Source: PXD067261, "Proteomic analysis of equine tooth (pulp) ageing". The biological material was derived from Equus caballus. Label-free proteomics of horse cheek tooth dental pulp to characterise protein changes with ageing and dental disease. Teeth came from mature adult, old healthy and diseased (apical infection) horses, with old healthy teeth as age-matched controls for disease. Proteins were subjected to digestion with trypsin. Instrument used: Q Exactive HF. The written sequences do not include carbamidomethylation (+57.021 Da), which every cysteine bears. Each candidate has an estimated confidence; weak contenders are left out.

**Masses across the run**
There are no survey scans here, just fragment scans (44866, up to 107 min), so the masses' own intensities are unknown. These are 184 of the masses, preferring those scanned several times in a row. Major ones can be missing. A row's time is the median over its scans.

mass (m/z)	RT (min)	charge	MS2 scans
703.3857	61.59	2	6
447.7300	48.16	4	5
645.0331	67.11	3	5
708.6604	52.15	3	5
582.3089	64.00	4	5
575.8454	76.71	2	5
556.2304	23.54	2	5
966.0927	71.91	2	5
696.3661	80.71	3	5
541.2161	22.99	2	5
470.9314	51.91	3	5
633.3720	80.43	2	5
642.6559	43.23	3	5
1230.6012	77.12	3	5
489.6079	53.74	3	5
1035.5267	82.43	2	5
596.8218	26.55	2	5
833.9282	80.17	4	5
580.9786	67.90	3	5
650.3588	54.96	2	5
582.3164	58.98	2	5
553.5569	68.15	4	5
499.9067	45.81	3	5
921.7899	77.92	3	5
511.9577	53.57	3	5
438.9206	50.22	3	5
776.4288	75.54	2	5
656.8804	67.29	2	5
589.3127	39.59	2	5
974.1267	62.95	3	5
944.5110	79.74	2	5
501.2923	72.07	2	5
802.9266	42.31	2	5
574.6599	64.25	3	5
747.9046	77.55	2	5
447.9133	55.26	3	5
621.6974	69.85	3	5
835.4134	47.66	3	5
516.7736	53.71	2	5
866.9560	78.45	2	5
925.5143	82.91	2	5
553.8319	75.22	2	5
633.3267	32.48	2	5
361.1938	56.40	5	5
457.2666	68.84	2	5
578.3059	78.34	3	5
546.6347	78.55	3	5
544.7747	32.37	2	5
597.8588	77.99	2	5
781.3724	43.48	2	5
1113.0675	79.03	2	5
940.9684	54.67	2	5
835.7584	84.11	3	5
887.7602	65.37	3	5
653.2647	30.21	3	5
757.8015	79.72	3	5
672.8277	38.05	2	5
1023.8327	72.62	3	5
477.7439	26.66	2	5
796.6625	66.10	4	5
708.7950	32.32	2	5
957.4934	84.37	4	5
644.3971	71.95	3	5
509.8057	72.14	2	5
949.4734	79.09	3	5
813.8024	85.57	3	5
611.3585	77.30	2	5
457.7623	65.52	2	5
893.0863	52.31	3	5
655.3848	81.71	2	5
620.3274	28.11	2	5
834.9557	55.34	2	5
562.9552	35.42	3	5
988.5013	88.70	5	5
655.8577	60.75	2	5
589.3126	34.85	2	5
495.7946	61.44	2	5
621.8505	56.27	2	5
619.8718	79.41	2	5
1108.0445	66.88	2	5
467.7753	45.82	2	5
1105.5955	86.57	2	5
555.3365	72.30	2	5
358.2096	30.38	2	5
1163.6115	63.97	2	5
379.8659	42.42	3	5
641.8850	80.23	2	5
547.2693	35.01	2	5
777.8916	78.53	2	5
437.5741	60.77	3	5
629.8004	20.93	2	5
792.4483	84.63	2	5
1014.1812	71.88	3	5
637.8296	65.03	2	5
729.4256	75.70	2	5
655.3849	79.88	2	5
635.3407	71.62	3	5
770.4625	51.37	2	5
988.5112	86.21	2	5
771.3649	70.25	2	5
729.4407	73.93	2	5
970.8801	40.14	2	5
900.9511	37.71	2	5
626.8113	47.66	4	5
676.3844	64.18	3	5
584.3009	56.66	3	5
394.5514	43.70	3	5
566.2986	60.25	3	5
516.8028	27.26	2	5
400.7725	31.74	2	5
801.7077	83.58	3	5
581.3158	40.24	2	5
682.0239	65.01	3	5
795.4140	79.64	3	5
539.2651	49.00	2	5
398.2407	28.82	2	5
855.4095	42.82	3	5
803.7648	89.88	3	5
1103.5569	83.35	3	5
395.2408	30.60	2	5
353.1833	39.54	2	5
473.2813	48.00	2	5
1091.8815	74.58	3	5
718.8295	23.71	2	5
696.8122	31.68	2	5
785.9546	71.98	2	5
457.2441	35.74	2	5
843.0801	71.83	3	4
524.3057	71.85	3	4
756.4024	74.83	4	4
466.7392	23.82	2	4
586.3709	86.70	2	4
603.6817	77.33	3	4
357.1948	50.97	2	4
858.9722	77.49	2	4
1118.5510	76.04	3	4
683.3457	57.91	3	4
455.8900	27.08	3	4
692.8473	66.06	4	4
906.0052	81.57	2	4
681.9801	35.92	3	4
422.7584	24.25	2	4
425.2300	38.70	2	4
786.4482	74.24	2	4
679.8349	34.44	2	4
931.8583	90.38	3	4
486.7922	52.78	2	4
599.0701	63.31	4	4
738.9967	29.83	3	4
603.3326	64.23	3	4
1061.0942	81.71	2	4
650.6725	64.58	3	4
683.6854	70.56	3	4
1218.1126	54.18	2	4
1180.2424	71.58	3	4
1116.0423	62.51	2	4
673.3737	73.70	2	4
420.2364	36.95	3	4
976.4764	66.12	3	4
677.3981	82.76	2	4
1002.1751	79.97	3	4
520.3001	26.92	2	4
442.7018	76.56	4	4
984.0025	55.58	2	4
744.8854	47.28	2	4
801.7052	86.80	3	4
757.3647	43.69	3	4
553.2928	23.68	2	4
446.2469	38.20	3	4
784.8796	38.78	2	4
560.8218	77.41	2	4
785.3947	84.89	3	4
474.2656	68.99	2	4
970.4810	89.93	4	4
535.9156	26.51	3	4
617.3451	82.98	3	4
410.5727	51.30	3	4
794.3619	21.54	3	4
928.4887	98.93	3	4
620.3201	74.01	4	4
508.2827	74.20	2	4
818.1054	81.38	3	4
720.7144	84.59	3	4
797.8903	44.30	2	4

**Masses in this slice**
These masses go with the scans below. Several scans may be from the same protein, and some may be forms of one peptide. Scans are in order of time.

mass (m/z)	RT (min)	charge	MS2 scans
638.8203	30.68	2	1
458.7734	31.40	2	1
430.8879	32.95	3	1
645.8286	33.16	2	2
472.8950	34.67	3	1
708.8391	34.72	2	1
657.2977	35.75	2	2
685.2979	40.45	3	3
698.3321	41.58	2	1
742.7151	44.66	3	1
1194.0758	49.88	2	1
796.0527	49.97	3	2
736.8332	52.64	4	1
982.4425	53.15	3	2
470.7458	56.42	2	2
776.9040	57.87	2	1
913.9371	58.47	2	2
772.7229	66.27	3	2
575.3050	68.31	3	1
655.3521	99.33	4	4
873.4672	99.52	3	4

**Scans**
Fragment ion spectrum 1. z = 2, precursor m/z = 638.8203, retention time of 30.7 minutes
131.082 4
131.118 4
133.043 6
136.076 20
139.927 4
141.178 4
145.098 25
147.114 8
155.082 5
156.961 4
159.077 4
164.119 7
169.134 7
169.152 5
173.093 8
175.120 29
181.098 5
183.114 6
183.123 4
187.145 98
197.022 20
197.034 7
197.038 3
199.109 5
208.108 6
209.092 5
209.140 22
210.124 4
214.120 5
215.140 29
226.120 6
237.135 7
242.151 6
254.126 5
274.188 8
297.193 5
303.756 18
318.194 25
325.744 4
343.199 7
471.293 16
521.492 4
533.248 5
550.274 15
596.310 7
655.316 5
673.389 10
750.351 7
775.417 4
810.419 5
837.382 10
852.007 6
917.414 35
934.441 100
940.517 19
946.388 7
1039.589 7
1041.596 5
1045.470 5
Fragment matches: 550.274 is y4; 750.351 is y6 +AE; 837.382 is y7 +S; 934.441 is y8 +P; 215.140 is b2 +TL; 343.199 is b3 +Q; 533.248 is y4-NH3; 917.414 is y8-NH3; 1045.470 is y9-NH3; 187.145 is a2; 131.082 is int. SA-CO; 159.077 is int. SA; 226.120 is int. QP; 242.151 is int. LQ; 655.316 is int. PSAENR
Rank 1: TLQPSAENRFN (99%)
From: BAG family molecular chaperone regulator 2 (L7MRK3)

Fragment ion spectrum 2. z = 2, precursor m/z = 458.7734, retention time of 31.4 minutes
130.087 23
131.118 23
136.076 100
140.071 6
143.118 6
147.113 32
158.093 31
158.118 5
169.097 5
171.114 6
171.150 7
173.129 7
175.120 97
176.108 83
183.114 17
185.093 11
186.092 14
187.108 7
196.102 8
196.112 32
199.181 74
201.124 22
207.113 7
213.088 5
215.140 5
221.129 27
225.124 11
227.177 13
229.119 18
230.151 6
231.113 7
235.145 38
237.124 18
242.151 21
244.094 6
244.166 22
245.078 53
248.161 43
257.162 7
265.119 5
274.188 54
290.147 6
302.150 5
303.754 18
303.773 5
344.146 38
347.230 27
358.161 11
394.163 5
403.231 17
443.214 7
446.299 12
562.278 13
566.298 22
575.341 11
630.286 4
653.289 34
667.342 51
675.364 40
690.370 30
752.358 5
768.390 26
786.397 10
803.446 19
Fragment matches: 147.113 is y1 +K; 248.161 is y2 +T; 347.230 is y3 +V; 446.299 is y4 +V; 575.341 is y5 +E; 690.370 is y6 +D; 803.446 is y7 +I; 227.177 is b2 +II; 130.087 is y1-NH3; 230.151 is y2-H2O; 215.140 is y4-NH3(2+); 199.181 is a2; 344.146 is int. DEV; 358.161 is int. IDE; 443.214 is int. DEVV
Rank 1: IIDEVVTK (99%)
From: BAG family molecular chaperone regulator 2 (L7MRK3)

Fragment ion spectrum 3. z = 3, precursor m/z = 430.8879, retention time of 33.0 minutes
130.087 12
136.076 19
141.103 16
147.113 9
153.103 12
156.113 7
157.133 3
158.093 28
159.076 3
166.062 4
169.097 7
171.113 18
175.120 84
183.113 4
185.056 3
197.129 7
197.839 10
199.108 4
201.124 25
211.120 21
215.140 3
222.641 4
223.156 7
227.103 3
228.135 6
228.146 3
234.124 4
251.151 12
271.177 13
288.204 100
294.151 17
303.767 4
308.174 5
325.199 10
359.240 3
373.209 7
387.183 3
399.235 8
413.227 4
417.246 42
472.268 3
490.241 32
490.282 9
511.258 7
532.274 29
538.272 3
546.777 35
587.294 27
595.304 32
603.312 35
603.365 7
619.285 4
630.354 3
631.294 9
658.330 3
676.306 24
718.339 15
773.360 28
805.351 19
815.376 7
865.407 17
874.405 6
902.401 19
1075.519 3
Fragment matches: 175.120 is y1 +R; 288.204 is y2 +L; 417.246 is y3 +E; 532.274 is y4 +D; 603.312 is y5 +A; 718.339 is y6 +D; 865.407 is y7 +F; 511.258 is y8(2+) +R; 546.777 is y9(2+) +A; 595.304 is y10(2+) +P; 199.108 is b2 +TP; 874.405 is b8; 158.093 is y1-NH3; 271.177 is y2-NH3; 399.235 is y3-H2O; 1075.519 is y9-NH3; 171.113 is a2; 141.103 is int. PA-CO; 169.097 is int. PA; 228.146 is int. AR; 325.199 is int. PAR; 472.268 is int. PARF; 490.241 is int. ARFD; 587.294 is int. PARFD; 658.330 is int. PARFDA
Rank 1: TPARFDADELR (99%)
From: Annexin A1 (ANXA1, Q8HZM6)

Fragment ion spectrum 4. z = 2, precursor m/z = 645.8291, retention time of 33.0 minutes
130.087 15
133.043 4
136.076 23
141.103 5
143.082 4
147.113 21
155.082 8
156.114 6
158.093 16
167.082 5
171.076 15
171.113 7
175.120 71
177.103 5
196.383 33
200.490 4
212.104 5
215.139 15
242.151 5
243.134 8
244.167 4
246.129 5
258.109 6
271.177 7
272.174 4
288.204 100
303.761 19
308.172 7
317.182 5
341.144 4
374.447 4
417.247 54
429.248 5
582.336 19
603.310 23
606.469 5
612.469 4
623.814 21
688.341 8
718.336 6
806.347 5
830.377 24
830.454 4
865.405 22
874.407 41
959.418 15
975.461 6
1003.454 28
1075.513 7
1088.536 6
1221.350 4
The same neutral mass as scan 3, in a different charge state and at about the same time. Shared peaks include that scan's b8, y1, y2, y3, y5, y6 and y7.
Fragment matches: 175.120 is y1 +R; 288.204 is y2 +L; 417.247 is y3 +E; 603.310 is y5 +AD; 718.336 is y6 +D; 865.405 is y7 +F; 688.341 is b6; 874.407 is b8 +AD; 1003.454 is b9 +E; 158.093 is y1-NH3; 271.177 is y2-NH3; 1075.513 is y9-NH3; 171.113 is a2; 242.151 is a3; 975.461 is a9; 215.139 is int. EL-CO; 243.134 is int. EL
Rank 1: TPARFDADELR (99%)
From: Annexin A1 (ANXA1, Q8HZM6)

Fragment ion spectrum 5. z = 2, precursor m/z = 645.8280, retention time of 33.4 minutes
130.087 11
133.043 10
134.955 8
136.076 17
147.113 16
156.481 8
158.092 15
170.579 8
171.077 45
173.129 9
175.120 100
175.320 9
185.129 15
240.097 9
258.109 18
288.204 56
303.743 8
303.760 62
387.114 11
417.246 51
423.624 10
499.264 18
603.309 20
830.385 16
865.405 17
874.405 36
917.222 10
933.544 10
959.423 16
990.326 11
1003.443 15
The same neutral mass as scan 3, in a different charge state and at about the same time. Shared peaks include scan 3's b8, y1, y2, y3, y5 and y7.
Fragment matches: 175.120 is y1 +R; 288.204 is y2 +L; 417.246 is y3 +E; 603.309 is y5 +AD; 865.405 is y7 +FD; 874.405 is b8; 1003.443 is b9 +E; 158.092 is y1-NH3
Rank 1: TPARFDADELR (99%)
From: Annexin A1 (ANXA1, Q8HZM6)

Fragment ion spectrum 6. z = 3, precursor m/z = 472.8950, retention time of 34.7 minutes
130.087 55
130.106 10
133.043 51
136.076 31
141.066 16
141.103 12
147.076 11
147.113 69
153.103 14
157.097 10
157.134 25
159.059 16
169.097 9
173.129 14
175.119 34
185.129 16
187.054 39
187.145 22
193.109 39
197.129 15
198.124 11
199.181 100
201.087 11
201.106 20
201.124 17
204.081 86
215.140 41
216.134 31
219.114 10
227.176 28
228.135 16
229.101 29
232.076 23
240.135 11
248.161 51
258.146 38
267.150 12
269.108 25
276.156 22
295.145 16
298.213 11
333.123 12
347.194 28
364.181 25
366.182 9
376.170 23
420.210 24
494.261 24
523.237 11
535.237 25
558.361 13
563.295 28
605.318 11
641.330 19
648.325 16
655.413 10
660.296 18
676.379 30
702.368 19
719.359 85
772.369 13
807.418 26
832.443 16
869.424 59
Fragment matches: 147.113 is y1 +K; 276.156 is y2 +E; 347.194 is y3 +A; 494.261 is y4 +F; 641.330 is y5 +F; 772.369 is y6 +M; 869.424 is y7 +P; 232.076 is b2 +CA; 333.123 is b3 +T; 130.087 is y1-NH3; 258.146 is y2-H2O; 133.043 is a1; 204.081 is a2; 366.182 is int. FFA; 376.170 is int. PMF; 523.237 is int. PMFF
Rank 1: CATSKPMFFAEK (99%)
From: Annexin A1 (ANXA1, Q8HZM6)

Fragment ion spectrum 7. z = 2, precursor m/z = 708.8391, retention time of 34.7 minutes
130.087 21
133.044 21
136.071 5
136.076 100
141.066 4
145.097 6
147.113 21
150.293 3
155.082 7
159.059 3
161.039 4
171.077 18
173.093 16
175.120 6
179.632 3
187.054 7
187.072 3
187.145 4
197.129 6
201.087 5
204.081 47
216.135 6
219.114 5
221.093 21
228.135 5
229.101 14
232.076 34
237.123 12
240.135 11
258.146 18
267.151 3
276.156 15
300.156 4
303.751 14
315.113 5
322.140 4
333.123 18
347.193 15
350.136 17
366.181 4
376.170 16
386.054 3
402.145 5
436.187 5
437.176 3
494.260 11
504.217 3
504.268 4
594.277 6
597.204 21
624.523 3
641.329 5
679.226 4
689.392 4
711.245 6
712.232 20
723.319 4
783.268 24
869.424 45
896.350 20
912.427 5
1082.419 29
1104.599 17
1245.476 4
Same neutral mass as scan 6, in a different charge state and at about the same time. The peaks in common include scan 6's b2, b3, y1, y2, y3, y4, y5 and y7.
Fragment matches: 147.113 is y1 +K; 276.156 is y2 +E; 347.193 is y3 +A; 494.260 is y4 +F; 641.329 is y5 +F; 869.424 is y7 +PM; 232.076 is b2 +CA; 333.123 is b3 +T; 130.087 is y1-NH3; 258.146 is y2-H2O; 315.113 is b3-H2O; 402.145 is b4-H2O; 133.044 is a1; 204.081 is a2; 366.181 is int. FFA; 376.170 is int. PMF; 504.268 is int. KPMF; 594.277 is int. PMFFA; 723.319 is int. PMFFAE
Rank 1: CATSKPMFFAEK (99%)
From: Annexin A1 (ANXA1, Q8HZM6)

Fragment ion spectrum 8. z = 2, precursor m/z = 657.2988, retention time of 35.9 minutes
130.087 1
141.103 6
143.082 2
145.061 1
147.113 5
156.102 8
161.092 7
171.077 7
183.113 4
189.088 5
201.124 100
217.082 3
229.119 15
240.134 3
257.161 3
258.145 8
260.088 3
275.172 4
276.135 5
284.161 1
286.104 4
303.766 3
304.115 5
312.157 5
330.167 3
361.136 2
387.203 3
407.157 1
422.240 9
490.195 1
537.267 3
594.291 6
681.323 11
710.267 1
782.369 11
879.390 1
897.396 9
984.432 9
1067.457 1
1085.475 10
Fragment matches: 147.113 is y1 +K; 275.172 is y2 +Q; 422.240 is y3 +F; 537.267 is y4 +D; 594.291 is y5 +G; 681.323 is y6 +S; 782.369 is y7 +T; 897.396 is y8 +D; 984.432 is y9 +S; 1085.475 is y10 +T; 229.119 is b2 +DI; 330.167 is b3 +T; 130.087 is y1-NH3; 257.161 is y2-H2O; 258.145 is y2-NH3; 879.390 is y8-H2O; 1067.457 is y10-H2O; 312.157 is b3-H2O; 201.124 is a2; 145.061 is int. SG; 161.092 is int. TS-CO; 171.077 is int. TS-H2O; 189.088 is int. TS; 217.082 is int. DT; 260.088 is int. SGD; 276.135 is int. FQ; 286.104 is int. TSD-H2O; 304.115 is int. TSD; 361.136 is int. DTSG; 407.157 is int. SGDF
Rank 1: DITSDTSGDFQK (99%)
From: Annexin A1 (ANXA1, Q8HZM6)

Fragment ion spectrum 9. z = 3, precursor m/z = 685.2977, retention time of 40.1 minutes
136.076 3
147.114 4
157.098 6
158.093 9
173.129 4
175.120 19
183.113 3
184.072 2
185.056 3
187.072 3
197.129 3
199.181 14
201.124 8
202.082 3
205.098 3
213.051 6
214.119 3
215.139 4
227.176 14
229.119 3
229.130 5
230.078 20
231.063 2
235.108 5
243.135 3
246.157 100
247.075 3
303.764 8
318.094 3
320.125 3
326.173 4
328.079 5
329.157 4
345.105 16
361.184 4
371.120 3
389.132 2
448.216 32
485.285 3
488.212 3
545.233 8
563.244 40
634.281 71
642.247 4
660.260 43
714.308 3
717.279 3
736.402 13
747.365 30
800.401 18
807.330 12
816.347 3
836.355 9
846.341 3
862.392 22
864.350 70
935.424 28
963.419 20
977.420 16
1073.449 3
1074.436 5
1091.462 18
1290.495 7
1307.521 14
Fragment matches: 175.120 is y1 +R; 246.157 is y2 +A; 361.184 is y3 +D; 448.216 is y4 +S; 563.244 is y5 +D; 634.281 is y6 +A; 747.365 is y7 +L; 862.392 is y8 +D; 977.420 is y9 +D; 1091.462 is y10 +N; 329.157 is b3 +GDR; 545.233 is b5 +SE; 660.260 is b6 +D; 807.330 is b7 +F; 864.350 is b8 +G; 963.419 is b9 +V; 1307.521 is b12 +NDD; 158.093 is y1-NH3; 229.130 is y2-NH3; 1073.449 is y10-H2O; 1074.436 is y10-NH3; 642.247 is b6-H2O; 846.341 is b8-H2O; 1290.495 is b12-NH3; 836.355 is a8; 935.424 is a9; 157.098 is int. GV; 187.072 is int. AD; 201.124 is int. DL-CO; 202.082 is int. ND-CO; 205.098 is int. FG; 214.119 is int. VN; 229.119 is int. DL; 230.078 is int. ND; 231.063 is int. DD; 318.094 is int. DSD; 320.125 is int. DFG; 345.105 is int. NDD; 389.132 is int. ADSD; 488.212 is int. DRSE
Rank 1: GDRSEDFGVNDDLADSDAR (99%)
From: Annexin A1 (ANXA1, Q8HZM6)

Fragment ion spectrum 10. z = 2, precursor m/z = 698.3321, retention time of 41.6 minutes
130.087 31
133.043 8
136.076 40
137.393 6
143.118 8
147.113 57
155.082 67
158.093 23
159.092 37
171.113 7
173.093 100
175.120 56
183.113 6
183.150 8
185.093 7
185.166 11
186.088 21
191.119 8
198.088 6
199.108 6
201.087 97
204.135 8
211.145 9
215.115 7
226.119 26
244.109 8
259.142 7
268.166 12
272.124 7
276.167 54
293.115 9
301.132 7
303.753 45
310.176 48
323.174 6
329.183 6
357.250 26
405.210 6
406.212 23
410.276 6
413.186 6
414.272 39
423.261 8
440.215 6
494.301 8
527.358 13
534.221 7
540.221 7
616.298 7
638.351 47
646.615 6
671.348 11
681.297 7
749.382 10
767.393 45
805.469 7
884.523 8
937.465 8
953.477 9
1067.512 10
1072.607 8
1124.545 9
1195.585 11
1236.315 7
Fragment matches: 147.113 is y1 +K; 310.176 is y2 +Y; 423.261 is y3 +L; 494.301 is y4 +A; 638.351 is y6 +GS; 767.393 is y7 +E; 953.477 is y8 +W; 1067.512 is y10 +GG; 1124.545 is y11 +G; 1195.585 is y12 +A; 201.087 is b2 +AE; 272.124 is b3 +A; 130.087 is y1-NH3; 749.382 is y7-H2O; 173.093 is a2; 186.088 is int. AGG; 244.109 is int. GW; 301.132 is int. GGW; 329.183 is int. GSAL; 136.076 is imm(Y); 159.092 is imm(W)
Rank 1: AEAGGGWEGSALYK (99%)
From: WW domain binding protein 2 (WBP2, F7AXK1)

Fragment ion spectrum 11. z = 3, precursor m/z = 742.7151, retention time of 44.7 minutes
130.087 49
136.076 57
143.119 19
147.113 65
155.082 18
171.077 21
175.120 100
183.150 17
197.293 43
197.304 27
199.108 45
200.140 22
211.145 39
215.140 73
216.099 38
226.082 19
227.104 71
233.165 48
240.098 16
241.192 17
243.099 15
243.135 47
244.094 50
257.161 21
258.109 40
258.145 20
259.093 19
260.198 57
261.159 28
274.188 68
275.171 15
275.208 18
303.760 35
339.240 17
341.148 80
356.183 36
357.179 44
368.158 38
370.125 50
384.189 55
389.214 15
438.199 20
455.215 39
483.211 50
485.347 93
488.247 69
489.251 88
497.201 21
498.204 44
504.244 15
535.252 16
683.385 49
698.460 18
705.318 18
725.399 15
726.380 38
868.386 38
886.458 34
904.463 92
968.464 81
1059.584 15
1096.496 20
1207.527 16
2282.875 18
Fragment matches: 147.113 is y1 +K; 275.208 is y2 +K; 485.347 is y4 +PL; 698.460 is y6 +NV; 1059.584 is y9 +ETM; 243.135 is b2 +LE; 130.087 is y1-NH3; 215.140 is a2; 136.076 is imm(Y)
Rank 1: LEPENPPPYEETMNVPLKK selected as M+1 (90%)
From: Reticulon (RTN4, F6VFB4)

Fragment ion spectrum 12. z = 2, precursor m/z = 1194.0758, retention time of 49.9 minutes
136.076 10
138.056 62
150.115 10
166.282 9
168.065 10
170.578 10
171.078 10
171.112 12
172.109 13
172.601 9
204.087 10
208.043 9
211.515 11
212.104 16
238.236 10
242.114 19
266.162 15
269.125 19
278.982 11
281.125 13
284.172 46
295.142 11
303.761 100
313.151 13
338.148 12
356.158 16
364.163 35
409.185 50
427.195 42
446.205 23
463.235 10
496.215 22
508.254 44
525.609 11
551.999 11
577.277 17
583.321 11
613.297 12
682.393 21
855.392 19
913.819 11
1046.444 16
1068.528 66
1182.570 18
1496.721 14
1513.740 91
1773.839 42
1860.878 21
Fragment matches: 284.172 is y2 +HK; 583.321 is y5 +DAL; 682.393 is y6 +V; 1068.528 is y10; 1182.570 is y11 +N; 1513.740 is y14 +PSF; 1773.839 is y16 +PY; 1860.878 is y17 +S; 212.104 is b3 +GGP; 269.125 is b4 +G; 356.158 is b5 +S; 427.195 is b6 +A; 613.297 is b8 +VS; 266.162 is y2-H2O; 1496.721 is y14-NH3; 338.148 is b5-H2O; 409.185 is b6-H2O; 508.254 is b7-H2O; 855.392 is b10-H2O; 171.112 is int. AV; 242.114 is int. PGS; 313.151 is int. PGSA; 446.205 is int. PSFN; 136.076 is imm(Y)
Rank 1: GGPGSAVSPYPSFNPSSDVDALHK selected as M+1 (99%)
From: Annexin A1 (ANXA1, Q8HZM6)

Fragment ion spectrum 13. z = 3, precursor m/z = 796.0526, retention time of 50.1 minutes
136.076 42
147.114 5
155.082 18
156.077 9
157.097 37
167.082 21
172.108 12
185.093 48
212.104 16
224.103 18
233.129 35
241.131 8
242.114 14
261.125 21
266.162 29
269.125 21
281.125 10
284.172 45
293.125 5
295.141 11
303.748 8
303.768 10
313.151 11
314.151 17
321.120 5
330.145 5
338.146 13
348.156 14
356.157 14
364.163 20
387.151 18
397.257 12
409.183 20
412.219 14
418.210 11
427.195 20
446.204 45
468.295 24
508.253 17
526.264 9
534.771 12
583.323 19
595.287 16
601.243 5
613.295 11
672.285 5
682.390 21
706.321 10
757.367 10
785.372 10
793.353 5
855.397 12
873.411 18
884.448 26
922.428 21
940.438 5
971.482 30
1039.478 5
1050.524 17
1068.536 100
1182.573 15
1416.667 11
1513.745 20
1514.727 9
Fragment matches: 147.114 is y1 +K; 284.172 is y2 +H; 397.257 is y3 +L; 468.295 is y4 +A; 583.323 is y5 +D; 682.390 is y6 +V; 884.448 is y8 +SD; 971.482 is y9 +S; 1068.536 is y10 +P; 534.771 is y10(2+); 1182.573 is y11 +N; 1416.667 is y13 +SF; 1513.745 is y14 +P; 757.367 is y14(2+); 212.104 is b3 +GGP; 269.125 is b4 +G; 356.157 is b5 +S; 427.195 is b6 +A; 526.264 is b7 +V; 613.295 is b8 +S; 873.411 is b10 +PY; 266.162 is y2-H2O; 1050.524 is y10-H2O; 922.428 is y17-NH3(2+); 338.146 is b5-H2O; 409.183 is b6-H2O; 508.253 is b7-H2O; 595.287 is b8-H2O; 855.397 is b10-H2O; 1039.478 is b12-H2O; 241.131 is a4; 155.082 is int. GP; 157.097 is int. SP-CO; 167.082 is int. SP-H2O; 185.093 is int. SP; 224.103 is int. PGS-H2O; 233.129 is int. PY-CO; 242.114 is int. PGS; 261.125 is int. PY; 313.151 is int. PGSA; 330.145 is int. SPY-H2O; 348.156 is int. SPY; 387.151 is int. PSSD; 412.219 is int. PGSAV; 446.204 is int. PSFN; 706.321 is int. PYPSFN; 136.076 is imm(Y)
Rank 1: GGPGSAVSPYPSFNPSSDVDALHK (99%)
From: Annexin A1 (ANXA1, Q8HZM6)

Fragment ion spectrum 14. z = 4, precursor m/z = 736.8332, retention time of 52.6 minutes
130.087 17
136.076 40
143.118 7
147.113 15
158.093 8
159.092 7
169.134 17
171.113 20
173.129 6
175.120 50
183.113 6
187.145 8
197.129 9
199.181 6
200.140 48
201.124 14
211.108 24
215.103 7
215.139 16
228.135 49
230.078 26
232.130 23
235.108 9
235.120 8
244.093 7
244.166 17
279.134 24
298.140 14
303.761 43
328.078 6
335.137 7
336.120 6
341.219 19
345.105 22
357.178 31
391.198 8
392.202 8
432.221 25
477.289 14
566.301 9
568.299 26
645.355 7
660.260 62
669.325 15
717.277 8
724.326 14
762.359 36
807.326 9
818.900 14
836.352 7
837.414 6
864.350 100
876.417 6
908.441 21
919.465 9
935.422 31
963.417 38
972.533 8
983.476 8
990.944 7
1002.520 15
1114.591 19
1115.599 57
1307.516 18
Fragment matches: 175.120 is y1 +R; 432.221 is y4 +AGE; 724.326 is y6 +YE; 837.414 is y7 +L; 908.441 is y8 +A; 568.299 is y10(2+) +AR; 669.325 is y12(2+) +SD; 762.359 is y14(2+) +AD; 818.900 is y15(2+) +L; 876.417 is y16(2+) +D; 990.944 is y18(2+) +ND; 660.260 is b6; 807.326 is b7 +F; 864.350 is b8 +G; 963.417 is b9 +V; 1307.516 is b12 +NDD; 158.093 is y1-NH3; 836.352 is a8; 935.422 is a9; 345.105 is int. NDD; 136.076 is imm(Y)
Rank 1: GDRSEDFGVNDDLADSDARALYEAGER selected as M+1 (99%)
From: Annexin A1 (ANXA1, Q8HZM6)

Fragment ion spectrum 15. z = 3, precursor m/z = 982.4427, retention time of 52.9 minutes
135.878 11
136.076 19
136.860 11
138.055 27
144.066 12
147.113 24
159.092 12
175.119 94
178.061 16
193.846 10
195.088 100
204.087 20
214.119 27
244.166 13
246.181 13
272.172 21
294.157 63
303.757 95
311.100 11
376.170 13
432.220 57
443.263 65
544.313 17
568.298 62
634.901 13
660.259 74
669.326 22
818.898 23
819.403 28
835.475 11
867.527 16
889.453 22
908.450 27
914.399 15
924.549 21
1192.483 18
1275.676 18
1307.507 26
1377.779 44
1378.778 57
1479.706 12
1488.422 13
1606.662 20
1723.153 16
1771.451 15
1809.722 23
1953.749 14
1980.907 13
Fragment matches: 175.119 is y1 +R; 432.220 is y4 +AGE; 908.450 is y8; 568.298 is y10(2+) +AR; 669.326 is y12(2+) +SD; 818.898 is y15(2+) +LAD; 1980.907 is y18 +NDD; 660.259 is b6; 1192.483 is b11; 1307.507 is b12 +D; 1606.662 is b15 +LAD; 819.403 is y7-H2O; 136.076 is imm(Y)
Rank 1: GDRSEDFGVNDDLADSDARALYEAGER selected as M+2 (90%)
From: Annexin A1 (ANXA1, Q8HZM6)

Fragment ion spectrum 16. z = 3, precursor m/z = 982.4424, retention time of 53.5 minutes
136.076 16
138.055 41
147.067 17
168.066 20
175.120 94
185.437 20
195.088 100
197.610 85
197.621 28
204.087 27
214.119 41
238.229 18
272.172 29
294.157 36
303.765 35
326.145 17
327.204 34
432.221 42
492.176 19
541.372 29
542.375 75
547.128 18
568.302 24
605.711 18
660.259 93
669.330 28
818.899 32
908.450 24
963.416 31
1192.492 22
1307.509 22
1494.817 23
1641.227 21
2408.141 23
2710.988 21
Fragment matches: 175.120 is y1 +R; 432.221 is y4 +AGE; 908.450 is y8; 568.302 is y10(2+) +AR; 669.330 is y12(2+) +SD; 818.899 is y15(2+) +LAD; 660.259 is b6; 963.416 is b9 +FGV; 1192.492 is b11 +ND; 1307.509 is b12 +D; 136.076 is imm(Y)
Rank 1: GDRSEDFGVNDDLADSDARALYEAGER selected as M+2 (90%)
From: Annexin A1 (ANXA1, Q8HZM6)

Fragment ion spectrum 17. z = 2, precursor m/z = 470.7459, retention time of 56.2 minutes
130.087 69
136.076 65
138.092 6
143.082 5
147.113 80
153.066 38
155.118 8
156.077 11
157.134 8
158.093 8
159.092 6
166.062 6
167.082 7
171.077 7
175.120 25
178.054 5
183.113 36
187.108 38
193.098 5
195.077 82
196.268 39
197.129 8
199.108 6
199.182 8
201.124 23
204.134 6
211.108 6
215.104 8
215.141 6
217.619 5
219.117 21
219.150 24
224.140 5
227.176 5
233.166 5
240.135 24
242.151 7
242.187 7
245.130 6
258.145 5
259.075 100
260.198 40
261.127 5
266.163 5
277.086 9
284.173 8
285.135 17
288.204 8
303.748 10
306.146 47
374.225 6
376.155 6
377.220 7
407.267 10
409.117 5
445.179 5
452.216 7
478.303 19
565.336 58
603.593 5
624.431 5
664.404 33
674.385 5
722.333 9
Fragment matches: 147.113 is y1 +K; 260.198 is y2 +L; 407.267 is y3 +F; 478.303 is y4 +A; 565.336 is y5 +S; 664.404 is y6 +V; 277.086 is b2 +[Acetyl]-SM[Oxidation]; 376.155 is b3 +V; 130.087 is y1-NH3; 242.187 is y2-H2O; 259.075 is b2-H2O; 445.179 is b4-H2O; 240.135 is int. VSA-H2O; 258.145 is int. VSA; 306.146 is int. SAF
Rank 1: [Acetyl]-SM[Oxidation]VSAFLK (99%)
From: Annexin A1 (ANXA1, Q8HZM6)

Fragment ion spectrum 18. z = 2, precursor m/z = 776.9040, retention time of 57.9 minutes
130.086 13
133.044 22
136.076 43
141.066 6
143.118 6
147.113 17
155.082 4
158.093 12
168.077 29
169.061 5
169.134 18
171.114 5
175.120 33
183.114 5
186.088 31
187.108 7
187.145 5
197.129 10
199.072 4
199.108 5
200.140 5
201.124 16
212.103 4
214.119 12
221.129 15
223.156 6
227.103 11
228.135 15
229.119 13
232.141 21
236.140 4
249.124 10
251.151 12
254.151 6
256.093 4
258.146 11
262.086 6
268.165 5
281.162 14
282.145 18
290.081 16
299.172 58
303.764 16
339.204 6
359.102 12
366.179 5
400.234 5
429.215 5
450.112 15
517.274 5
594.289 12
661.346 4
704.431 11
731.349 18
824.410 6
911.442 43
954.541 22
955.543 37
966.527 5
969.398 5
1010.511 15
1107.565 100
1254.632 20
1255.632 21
Fragment matches: 175.120 is y1 +R; 661.346 is y5; 824.410 is y6 +Y; 911.442 is y7 +S; 1010.511 is y8 +V; 1107.565 is y9 +P; 1254.632 is y10 +F; 186.088 is b2 +QG; 299.172 is b3 +I; 168.077 is b2-H2O; 169.061 is b2-NH3; 281.162 is b3-H2O; 282.145 is b3-NH3; 429.215 is b4-NH3; 158.093 is a2; 143.118 is int. GI-CO; 169.134 is int. PV-CO; 171.114 is int. GI; 187.108 is int. VS; 197.129 is int. PV; 200.140 is int. VQ-CO; 228.135 is int. VQ; 133.044 is imm(C(cam)); 136.076 is imm(Y); 1255.632 is y10 13C
Rank 1: QGIFPVSYVQVCR (98%)
From: Vinexin (SORBS3, F6SP93)

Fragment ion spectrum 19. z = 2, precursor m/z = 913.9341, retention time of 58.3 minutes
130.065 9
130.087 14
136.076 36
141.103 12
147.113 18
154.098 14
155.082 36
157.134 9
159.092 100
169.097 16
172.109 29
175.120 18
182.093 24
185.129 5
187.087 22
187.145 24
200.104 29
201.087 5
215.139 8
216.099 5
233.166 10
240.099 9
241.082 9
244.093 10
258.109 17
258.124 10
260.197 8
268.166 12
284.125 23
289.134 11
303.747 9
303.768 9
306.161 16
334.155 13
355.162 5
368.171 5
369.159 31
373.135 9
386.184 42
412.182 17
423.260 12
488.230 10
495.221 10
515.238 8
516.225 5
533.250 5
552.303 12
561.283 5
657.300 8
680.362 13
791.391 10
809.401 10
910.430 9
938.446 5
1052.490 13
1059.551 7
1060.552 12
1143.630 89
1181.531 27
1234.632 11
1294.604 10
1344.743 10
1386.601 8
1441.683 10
Fragment matches: 147.113 is y1 +K; 260.197 is y2 +I; 423.260 is y3 +Y; 552.303 is y4 +E; 680.362 is y5 +Q; 809.401 is y6 +E; 938.446 is y7 +E; 1052.490 is y8 +N; 1181.531 is y9 +E; 1441.683 is y11 +FI; 200.104 is b2 +QA; 386.184 is b3 +W; 533.250 is b4 +F; 130.087 is y1-NH3; 791.391 is y6-H2O; 182.093 is b2-H2O; 368.171 is b3-H2O; 369.159 is b3-NH3; 515.238 is b4-H2O; 516.225 is b4-NH3; 1386.601 is b11-H2O; 172.109 is a2; 216.099 is int. EN-CO; 240.099 is int. EQ-H2O; 244.093 is int. EN; 258.109 is int. EQ; 258.124 is int. AW; 306.161 is int. WF-CO; 334.155 is int. WF; 373.135 is int. ENE; 136.076 is imm(Y); 159.092 is imm(W)
Rank 1: QAWFIENEEQEYIK (99%)
From: Annexin A1 (ANXA1, Q8HZM6)

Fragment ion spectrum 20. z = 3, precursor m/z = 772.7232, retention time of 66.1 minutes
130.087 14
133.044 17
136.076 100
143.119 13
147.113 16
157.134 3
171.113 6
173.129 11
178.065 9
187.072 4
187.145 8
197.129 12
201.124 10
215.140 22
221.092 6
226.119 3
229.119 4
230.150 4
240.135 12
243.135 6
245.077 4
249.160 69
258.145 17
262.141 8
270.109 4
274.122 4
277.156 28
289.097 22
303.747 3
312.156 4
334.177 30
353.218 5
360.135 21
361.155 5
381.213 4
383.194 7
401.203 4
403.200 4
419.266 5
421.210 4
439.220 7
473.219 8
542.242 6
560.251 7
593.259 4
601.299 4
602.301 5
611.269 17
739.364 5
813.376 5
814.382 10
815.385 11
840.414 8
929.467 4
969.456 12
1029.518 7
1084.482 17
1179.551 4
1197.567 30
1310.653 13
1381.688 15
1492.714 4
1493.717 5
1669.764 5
Fragment matches: 147.113 is y1 +K; 439.220 is y3 +YE; 611.269 is y5 +GD; 739.364 is y6 +K; 840.414 is y7 +T; 969.456 is y8 +E; 1084.482 is y9 +D; 1197.567 is y10 +L; 1310.653 is y11 +I; 1381.688 is y12 +A; 277.156 is b2 +LY; 334.177 is b3 +G; 130.087 is y1-NH3; 258.145 is y2-H2O; 421.210 is y3-H2O; 593.259 is y5-H2O; 1179.551 is y10-H2O; 1492.714 is y13-NH3; 249.160 is a2; 143.119 is int. GI-CO; 171.113 is int. GI; 173.129 is int. IS-CO; 201.124 is int. IS; 221.092 is int. YG; 229.119 is int. LD; 230.150 is int. TK; 245.077 is int. DE; 274.122 is int. LC; 289.097 is int. CQ; 360.135 is int. CQA; 361.155 is int. SLC; 473.219 is int. LCQA; 133.044 is imm(C(cam)); 136.076 is imm(Y); 1493.717 is y13-NH3 13C
Rank 1: LYGISLCQAILDETKGDYEK (99%)
From: Annexin A1 (ANXA1, Q8HZM6)

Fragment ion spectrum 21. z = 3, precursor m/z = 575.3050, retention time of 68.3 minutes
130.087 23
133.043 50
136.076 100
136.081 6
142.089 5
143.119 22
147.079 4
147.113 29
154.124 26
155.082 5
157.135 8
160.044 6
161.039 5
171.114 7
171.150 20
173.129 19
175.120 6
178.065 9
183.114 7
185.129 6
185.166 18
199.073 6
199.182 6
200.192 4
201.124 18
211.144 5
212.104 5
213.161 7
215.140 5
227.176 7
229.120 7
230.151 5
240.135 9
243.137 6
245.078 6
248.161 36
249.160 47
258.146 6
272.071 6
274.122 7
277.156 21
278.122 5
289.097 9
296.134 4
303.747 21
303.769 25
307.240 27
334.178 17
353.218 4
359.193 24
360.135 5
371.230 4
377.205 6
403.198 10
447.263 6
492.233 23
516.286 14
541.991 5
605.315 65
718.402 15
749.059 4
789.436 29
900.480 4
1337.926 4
Compared with scan 20, the neutral mass is about 592.25 Da lighter. Shared peaks include scan 20's b2, b3 and y1. Shifted by that mass: that scan's y7 to 248.161 (y2 here), y8 to 377.205 (y3 here), y9 to 492.233 (y4 here), y10 to 605.315 (y5 here), y11 to 718.402 (y6 here).
Fragment matches: 147.113 is y1 +K; 248.161 is y2 +T; 377.205 is y3 +E; 492.233 is y4 +D; 605.315 is y5 +L; 718.402 is y6 +I; 789.436 is y7 +A; 277.156 is b2 +LY; 334.178 is b3 +G; 447.263 is b4 +I; 130.087 is y1-NH3; 230.151 is y2-H2O; 359.193 is y3-H2O; 900.480 is y8-NH3; 516.286 is b5-H2O; 249.160 is a2; 143.119 is int. GI-CO; 157.135 is int. AI-CO; 171.114 is int. GI; 173.129 is int. IS-CO; 183.114 is int. IS-H2O; 185.129 is int. AI; 199.182 is int. IL-CO; 201.124 is int. IS; 227.176 is int. IL; 229.120 is int. LD; 240.135 is int. GIS-H2O; 245.078 is int. DE; 258.146 is int. GIS; 274.122 is int. LC; 289.097 is int. CQ; 360.135 is int. CQA; 371.230 is int. GISL; 133.043 is imm(C(cam)); 136.076 is imm(Y)
Rank 1: LYGISLCQAILDETK (99%)
From: Annexin A1 (ANXA1, Q8HZM6)

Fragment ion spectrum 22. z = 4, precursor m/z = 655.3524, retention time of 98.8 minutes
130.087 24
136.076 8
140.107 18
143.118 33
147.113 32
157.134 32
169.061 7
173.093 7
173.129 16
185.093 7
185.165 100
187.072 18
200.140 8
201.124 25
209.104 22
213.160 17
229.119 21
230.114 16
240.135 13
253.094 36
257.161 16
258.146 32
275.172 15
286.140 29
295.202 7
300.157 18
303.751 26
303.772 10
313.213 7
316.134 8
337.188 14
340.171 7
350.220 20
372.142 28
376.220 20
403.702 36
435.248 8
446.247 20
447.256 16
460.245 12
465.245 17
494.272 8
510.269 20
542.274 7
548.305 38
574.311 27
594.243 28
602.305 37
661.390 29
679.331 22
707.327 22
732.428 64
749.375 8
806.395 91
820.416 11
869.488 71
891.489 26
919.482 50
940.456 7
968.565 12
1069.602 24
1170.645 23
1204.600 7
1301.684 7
Fragment matches: 147.113 is y1 +K; 275.172 is y2 +Q; 376.220 is y3 +T; 447.256 is y4 +A; 548.305 is y5 +T; 661.390 is y6 +I; 732.428 is y7 +A; 869.488 is y8 +H; 435.248 is y8(2+); 1069.602 is y10 +TV; 1170.645 is y11 +T; 1301.684 is y12 +M; 213.160 is b2 +VI; 350.220 is b3 +H; 465.245 is b4 +D; 602.305 is b5 +H; 749.375 is b6 +F; 806.395 is b7 +G; 403.702 is b7(2+); 919.482 is b8 +I; 460.245 is b8(2+); 130.087 is y1-NH3; 257.161 is y2-H2O; 258.146 is y2-NH3; 185.165 is a2; 574.311 is a5; 891.489 is a8; 169.061 is int. EG-H2O; 173.093 is int. TA; 173.129 is int. TV-CO; 187.072 is int. EG; 201.124 is int. TV; 209.104 is int. HA; 229.119 is int. VE; 230.114 is int. TQ; 253.094 is int. HD; 286.140 is int. VEG; 300.157 is int. EGL
Rank 1: VIHDHFGIVEGLMTTVHAITATQK (99%)
From: Glyceraldehyde-3-phosphate dehydrogenase (GAPDH, A0A9L0SCR2)

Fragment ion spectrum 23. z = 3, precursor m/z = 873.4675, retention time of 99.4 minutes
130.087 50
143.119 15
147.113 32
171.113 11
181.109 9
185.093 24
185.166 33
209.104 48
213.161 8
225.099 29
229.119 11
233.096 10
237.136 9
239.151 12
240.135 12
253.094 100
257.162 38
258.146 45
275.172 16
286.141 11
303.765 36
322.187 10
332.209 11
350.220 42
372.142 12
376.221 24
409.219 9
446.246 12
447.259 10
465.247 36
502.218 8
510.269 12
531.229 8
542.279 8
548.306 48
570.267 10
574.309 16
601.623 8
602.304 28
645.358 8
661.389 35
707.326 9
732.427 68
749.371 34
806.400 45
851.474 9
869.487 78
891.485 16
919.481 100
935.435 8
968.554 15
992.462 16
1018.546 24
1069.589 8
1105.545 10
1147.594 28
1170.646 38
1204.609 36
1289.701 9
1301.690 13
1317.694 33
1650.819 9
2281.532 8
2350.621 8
The same neutral mass as scan 22, in a different charge state. Shared peaks include that scan's y3, y4, y5, y6, y7, y8, y11 and y12.
Fragment matches: 147.113 is y1 +K; 275.172 is y2 +Q; 376.221 is y3 +T; 447.259 is y4 +A; 548.306 is y5 +T; 661.389 is y6 +I; 732.427 is y7 +A; 869.487 is y8 +H; 968.554 is y9 +V; 1170.646 is y11 +TT; 1301.690 is y12 +M; 213.161 is b2 +VI; 350.220 is b3 +H; 465.247 is b4 +D; 602.304 is b5 +H; 749.371 is b6 +F; 806.400 is b7 +G; 919.481 is b8 +I; 1018.546 is b9 +V; 1147.594 is b10 +E; 1204.609 is b11 +G; 1317.694 is b12 +L; 130.087 is y1-NH3; 257.162 is y2-H2O; 258.146 is y2-NH3; 851.474 is y8-H2O; 332.209 is b3-H2O; 185.166 is a2; 574.309 is a5; 891.485 is a8; 1289.701 is a12; 143.119 is int. GI-CO; 171.113 is int. GI; 181.109 is int. HA-CO; 209.104 is int. HA; 225.099 is int. HD-CO; 229.119 is int. VE; 233.096 is int. MT; 237.136 is int. VH; 253.094 is int. HD; 286.141 is int. VEG; 322.187 is int. HAI; 409.219 is int. TVHA
Rank 1: VIHDHFGIVEGLMTTVHAITATQK (99%)
From: Glyceraldehyde-3-phosphate dehydrogenase (GAPDH, A0A9L0SCR2)

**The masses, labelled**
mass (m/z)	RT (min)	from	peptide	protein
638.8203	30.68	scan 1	TLQPSAENRFN	BAG family molecular chaperone regulator 2 (L7MRK3)
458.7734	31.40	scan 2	IIDEVVTK	BAG family molecular chaperone regulator 2 (L7MRK3)
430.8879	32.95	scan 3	TPARFDADELR	ANXA1
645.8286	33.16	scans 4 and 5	TPARFDADELR	ANXA1
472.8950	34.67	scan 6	CATSKPMFFAEK	ANXA1
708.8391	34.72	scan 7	CATSKPMFFAEK	ANXA1
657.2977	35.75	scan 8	DITSDTSGDFQK	ANXA1
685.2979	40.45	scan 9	GDRSEDFGVNDDLADSDAR	ANXA1
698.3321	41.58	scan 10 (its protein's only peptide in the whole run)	AEAGGGWEGSALYK	WBP2 (rests on one peptide)
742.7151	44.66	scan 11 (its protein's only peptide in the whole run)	LEPENPPPYEETMNVPLKK selected as M+1	RTN4 (rests on one peptide)
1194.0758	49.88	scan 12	GGPGSAVSPYPSFNPSSDVDALHK selected as M+1	ANXA1
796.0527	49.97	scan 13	GGPGSAVSPYPSFNPSSDVDALHK	ANXA1
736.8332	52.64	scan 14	GDRSEDFGVNDDLADSDARALYEAGER selected as M+1	ANXA1
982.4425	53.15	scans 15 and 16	GDRSEDFGVNDDLADSDARALYEAGER selected as M+2	ANXA1
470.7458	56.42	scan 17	[Acetyl]-SM[Oxidation]VSAFLK	ANXA1
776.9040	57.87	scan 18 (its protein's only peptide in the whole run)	QGIFPVSYVQVCR	SORBS3 (rests on one peptide)
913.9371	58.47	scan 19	QAWFIENEEQEYIK	ANXA1
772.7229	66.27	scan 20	LYGISLCQAILDETKGDYEK	ANXA1
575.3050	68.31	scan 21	LYGISLCQAILDETK	ANXA1
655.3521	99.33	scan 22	VIHDHFGIVEGLMTTVHAITATQK	GAPDH
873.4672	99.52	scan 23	VIHDHFGIVEGLMTTVHAITATQK	GAPDH

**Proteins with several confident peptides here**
- Scans 1 and 2: 2 peptides of BAG family molecular chaperone regulator 2 (L7MRK3). These scans cover residues 42-49 and 127-137 of its 137 residues.
- Scans 3, 4, 5, 6, 7, 8, 9, 12, 13, 14, 15, 16, 17, 19, 20 and 21: 10 peptides of Annexin A1 (ANXA1, Q8HZM6). These scans cover residues 2-23, 30-53, 114-124, 167-178, 186-212, 270-281 and 318-337 of its 346 residues.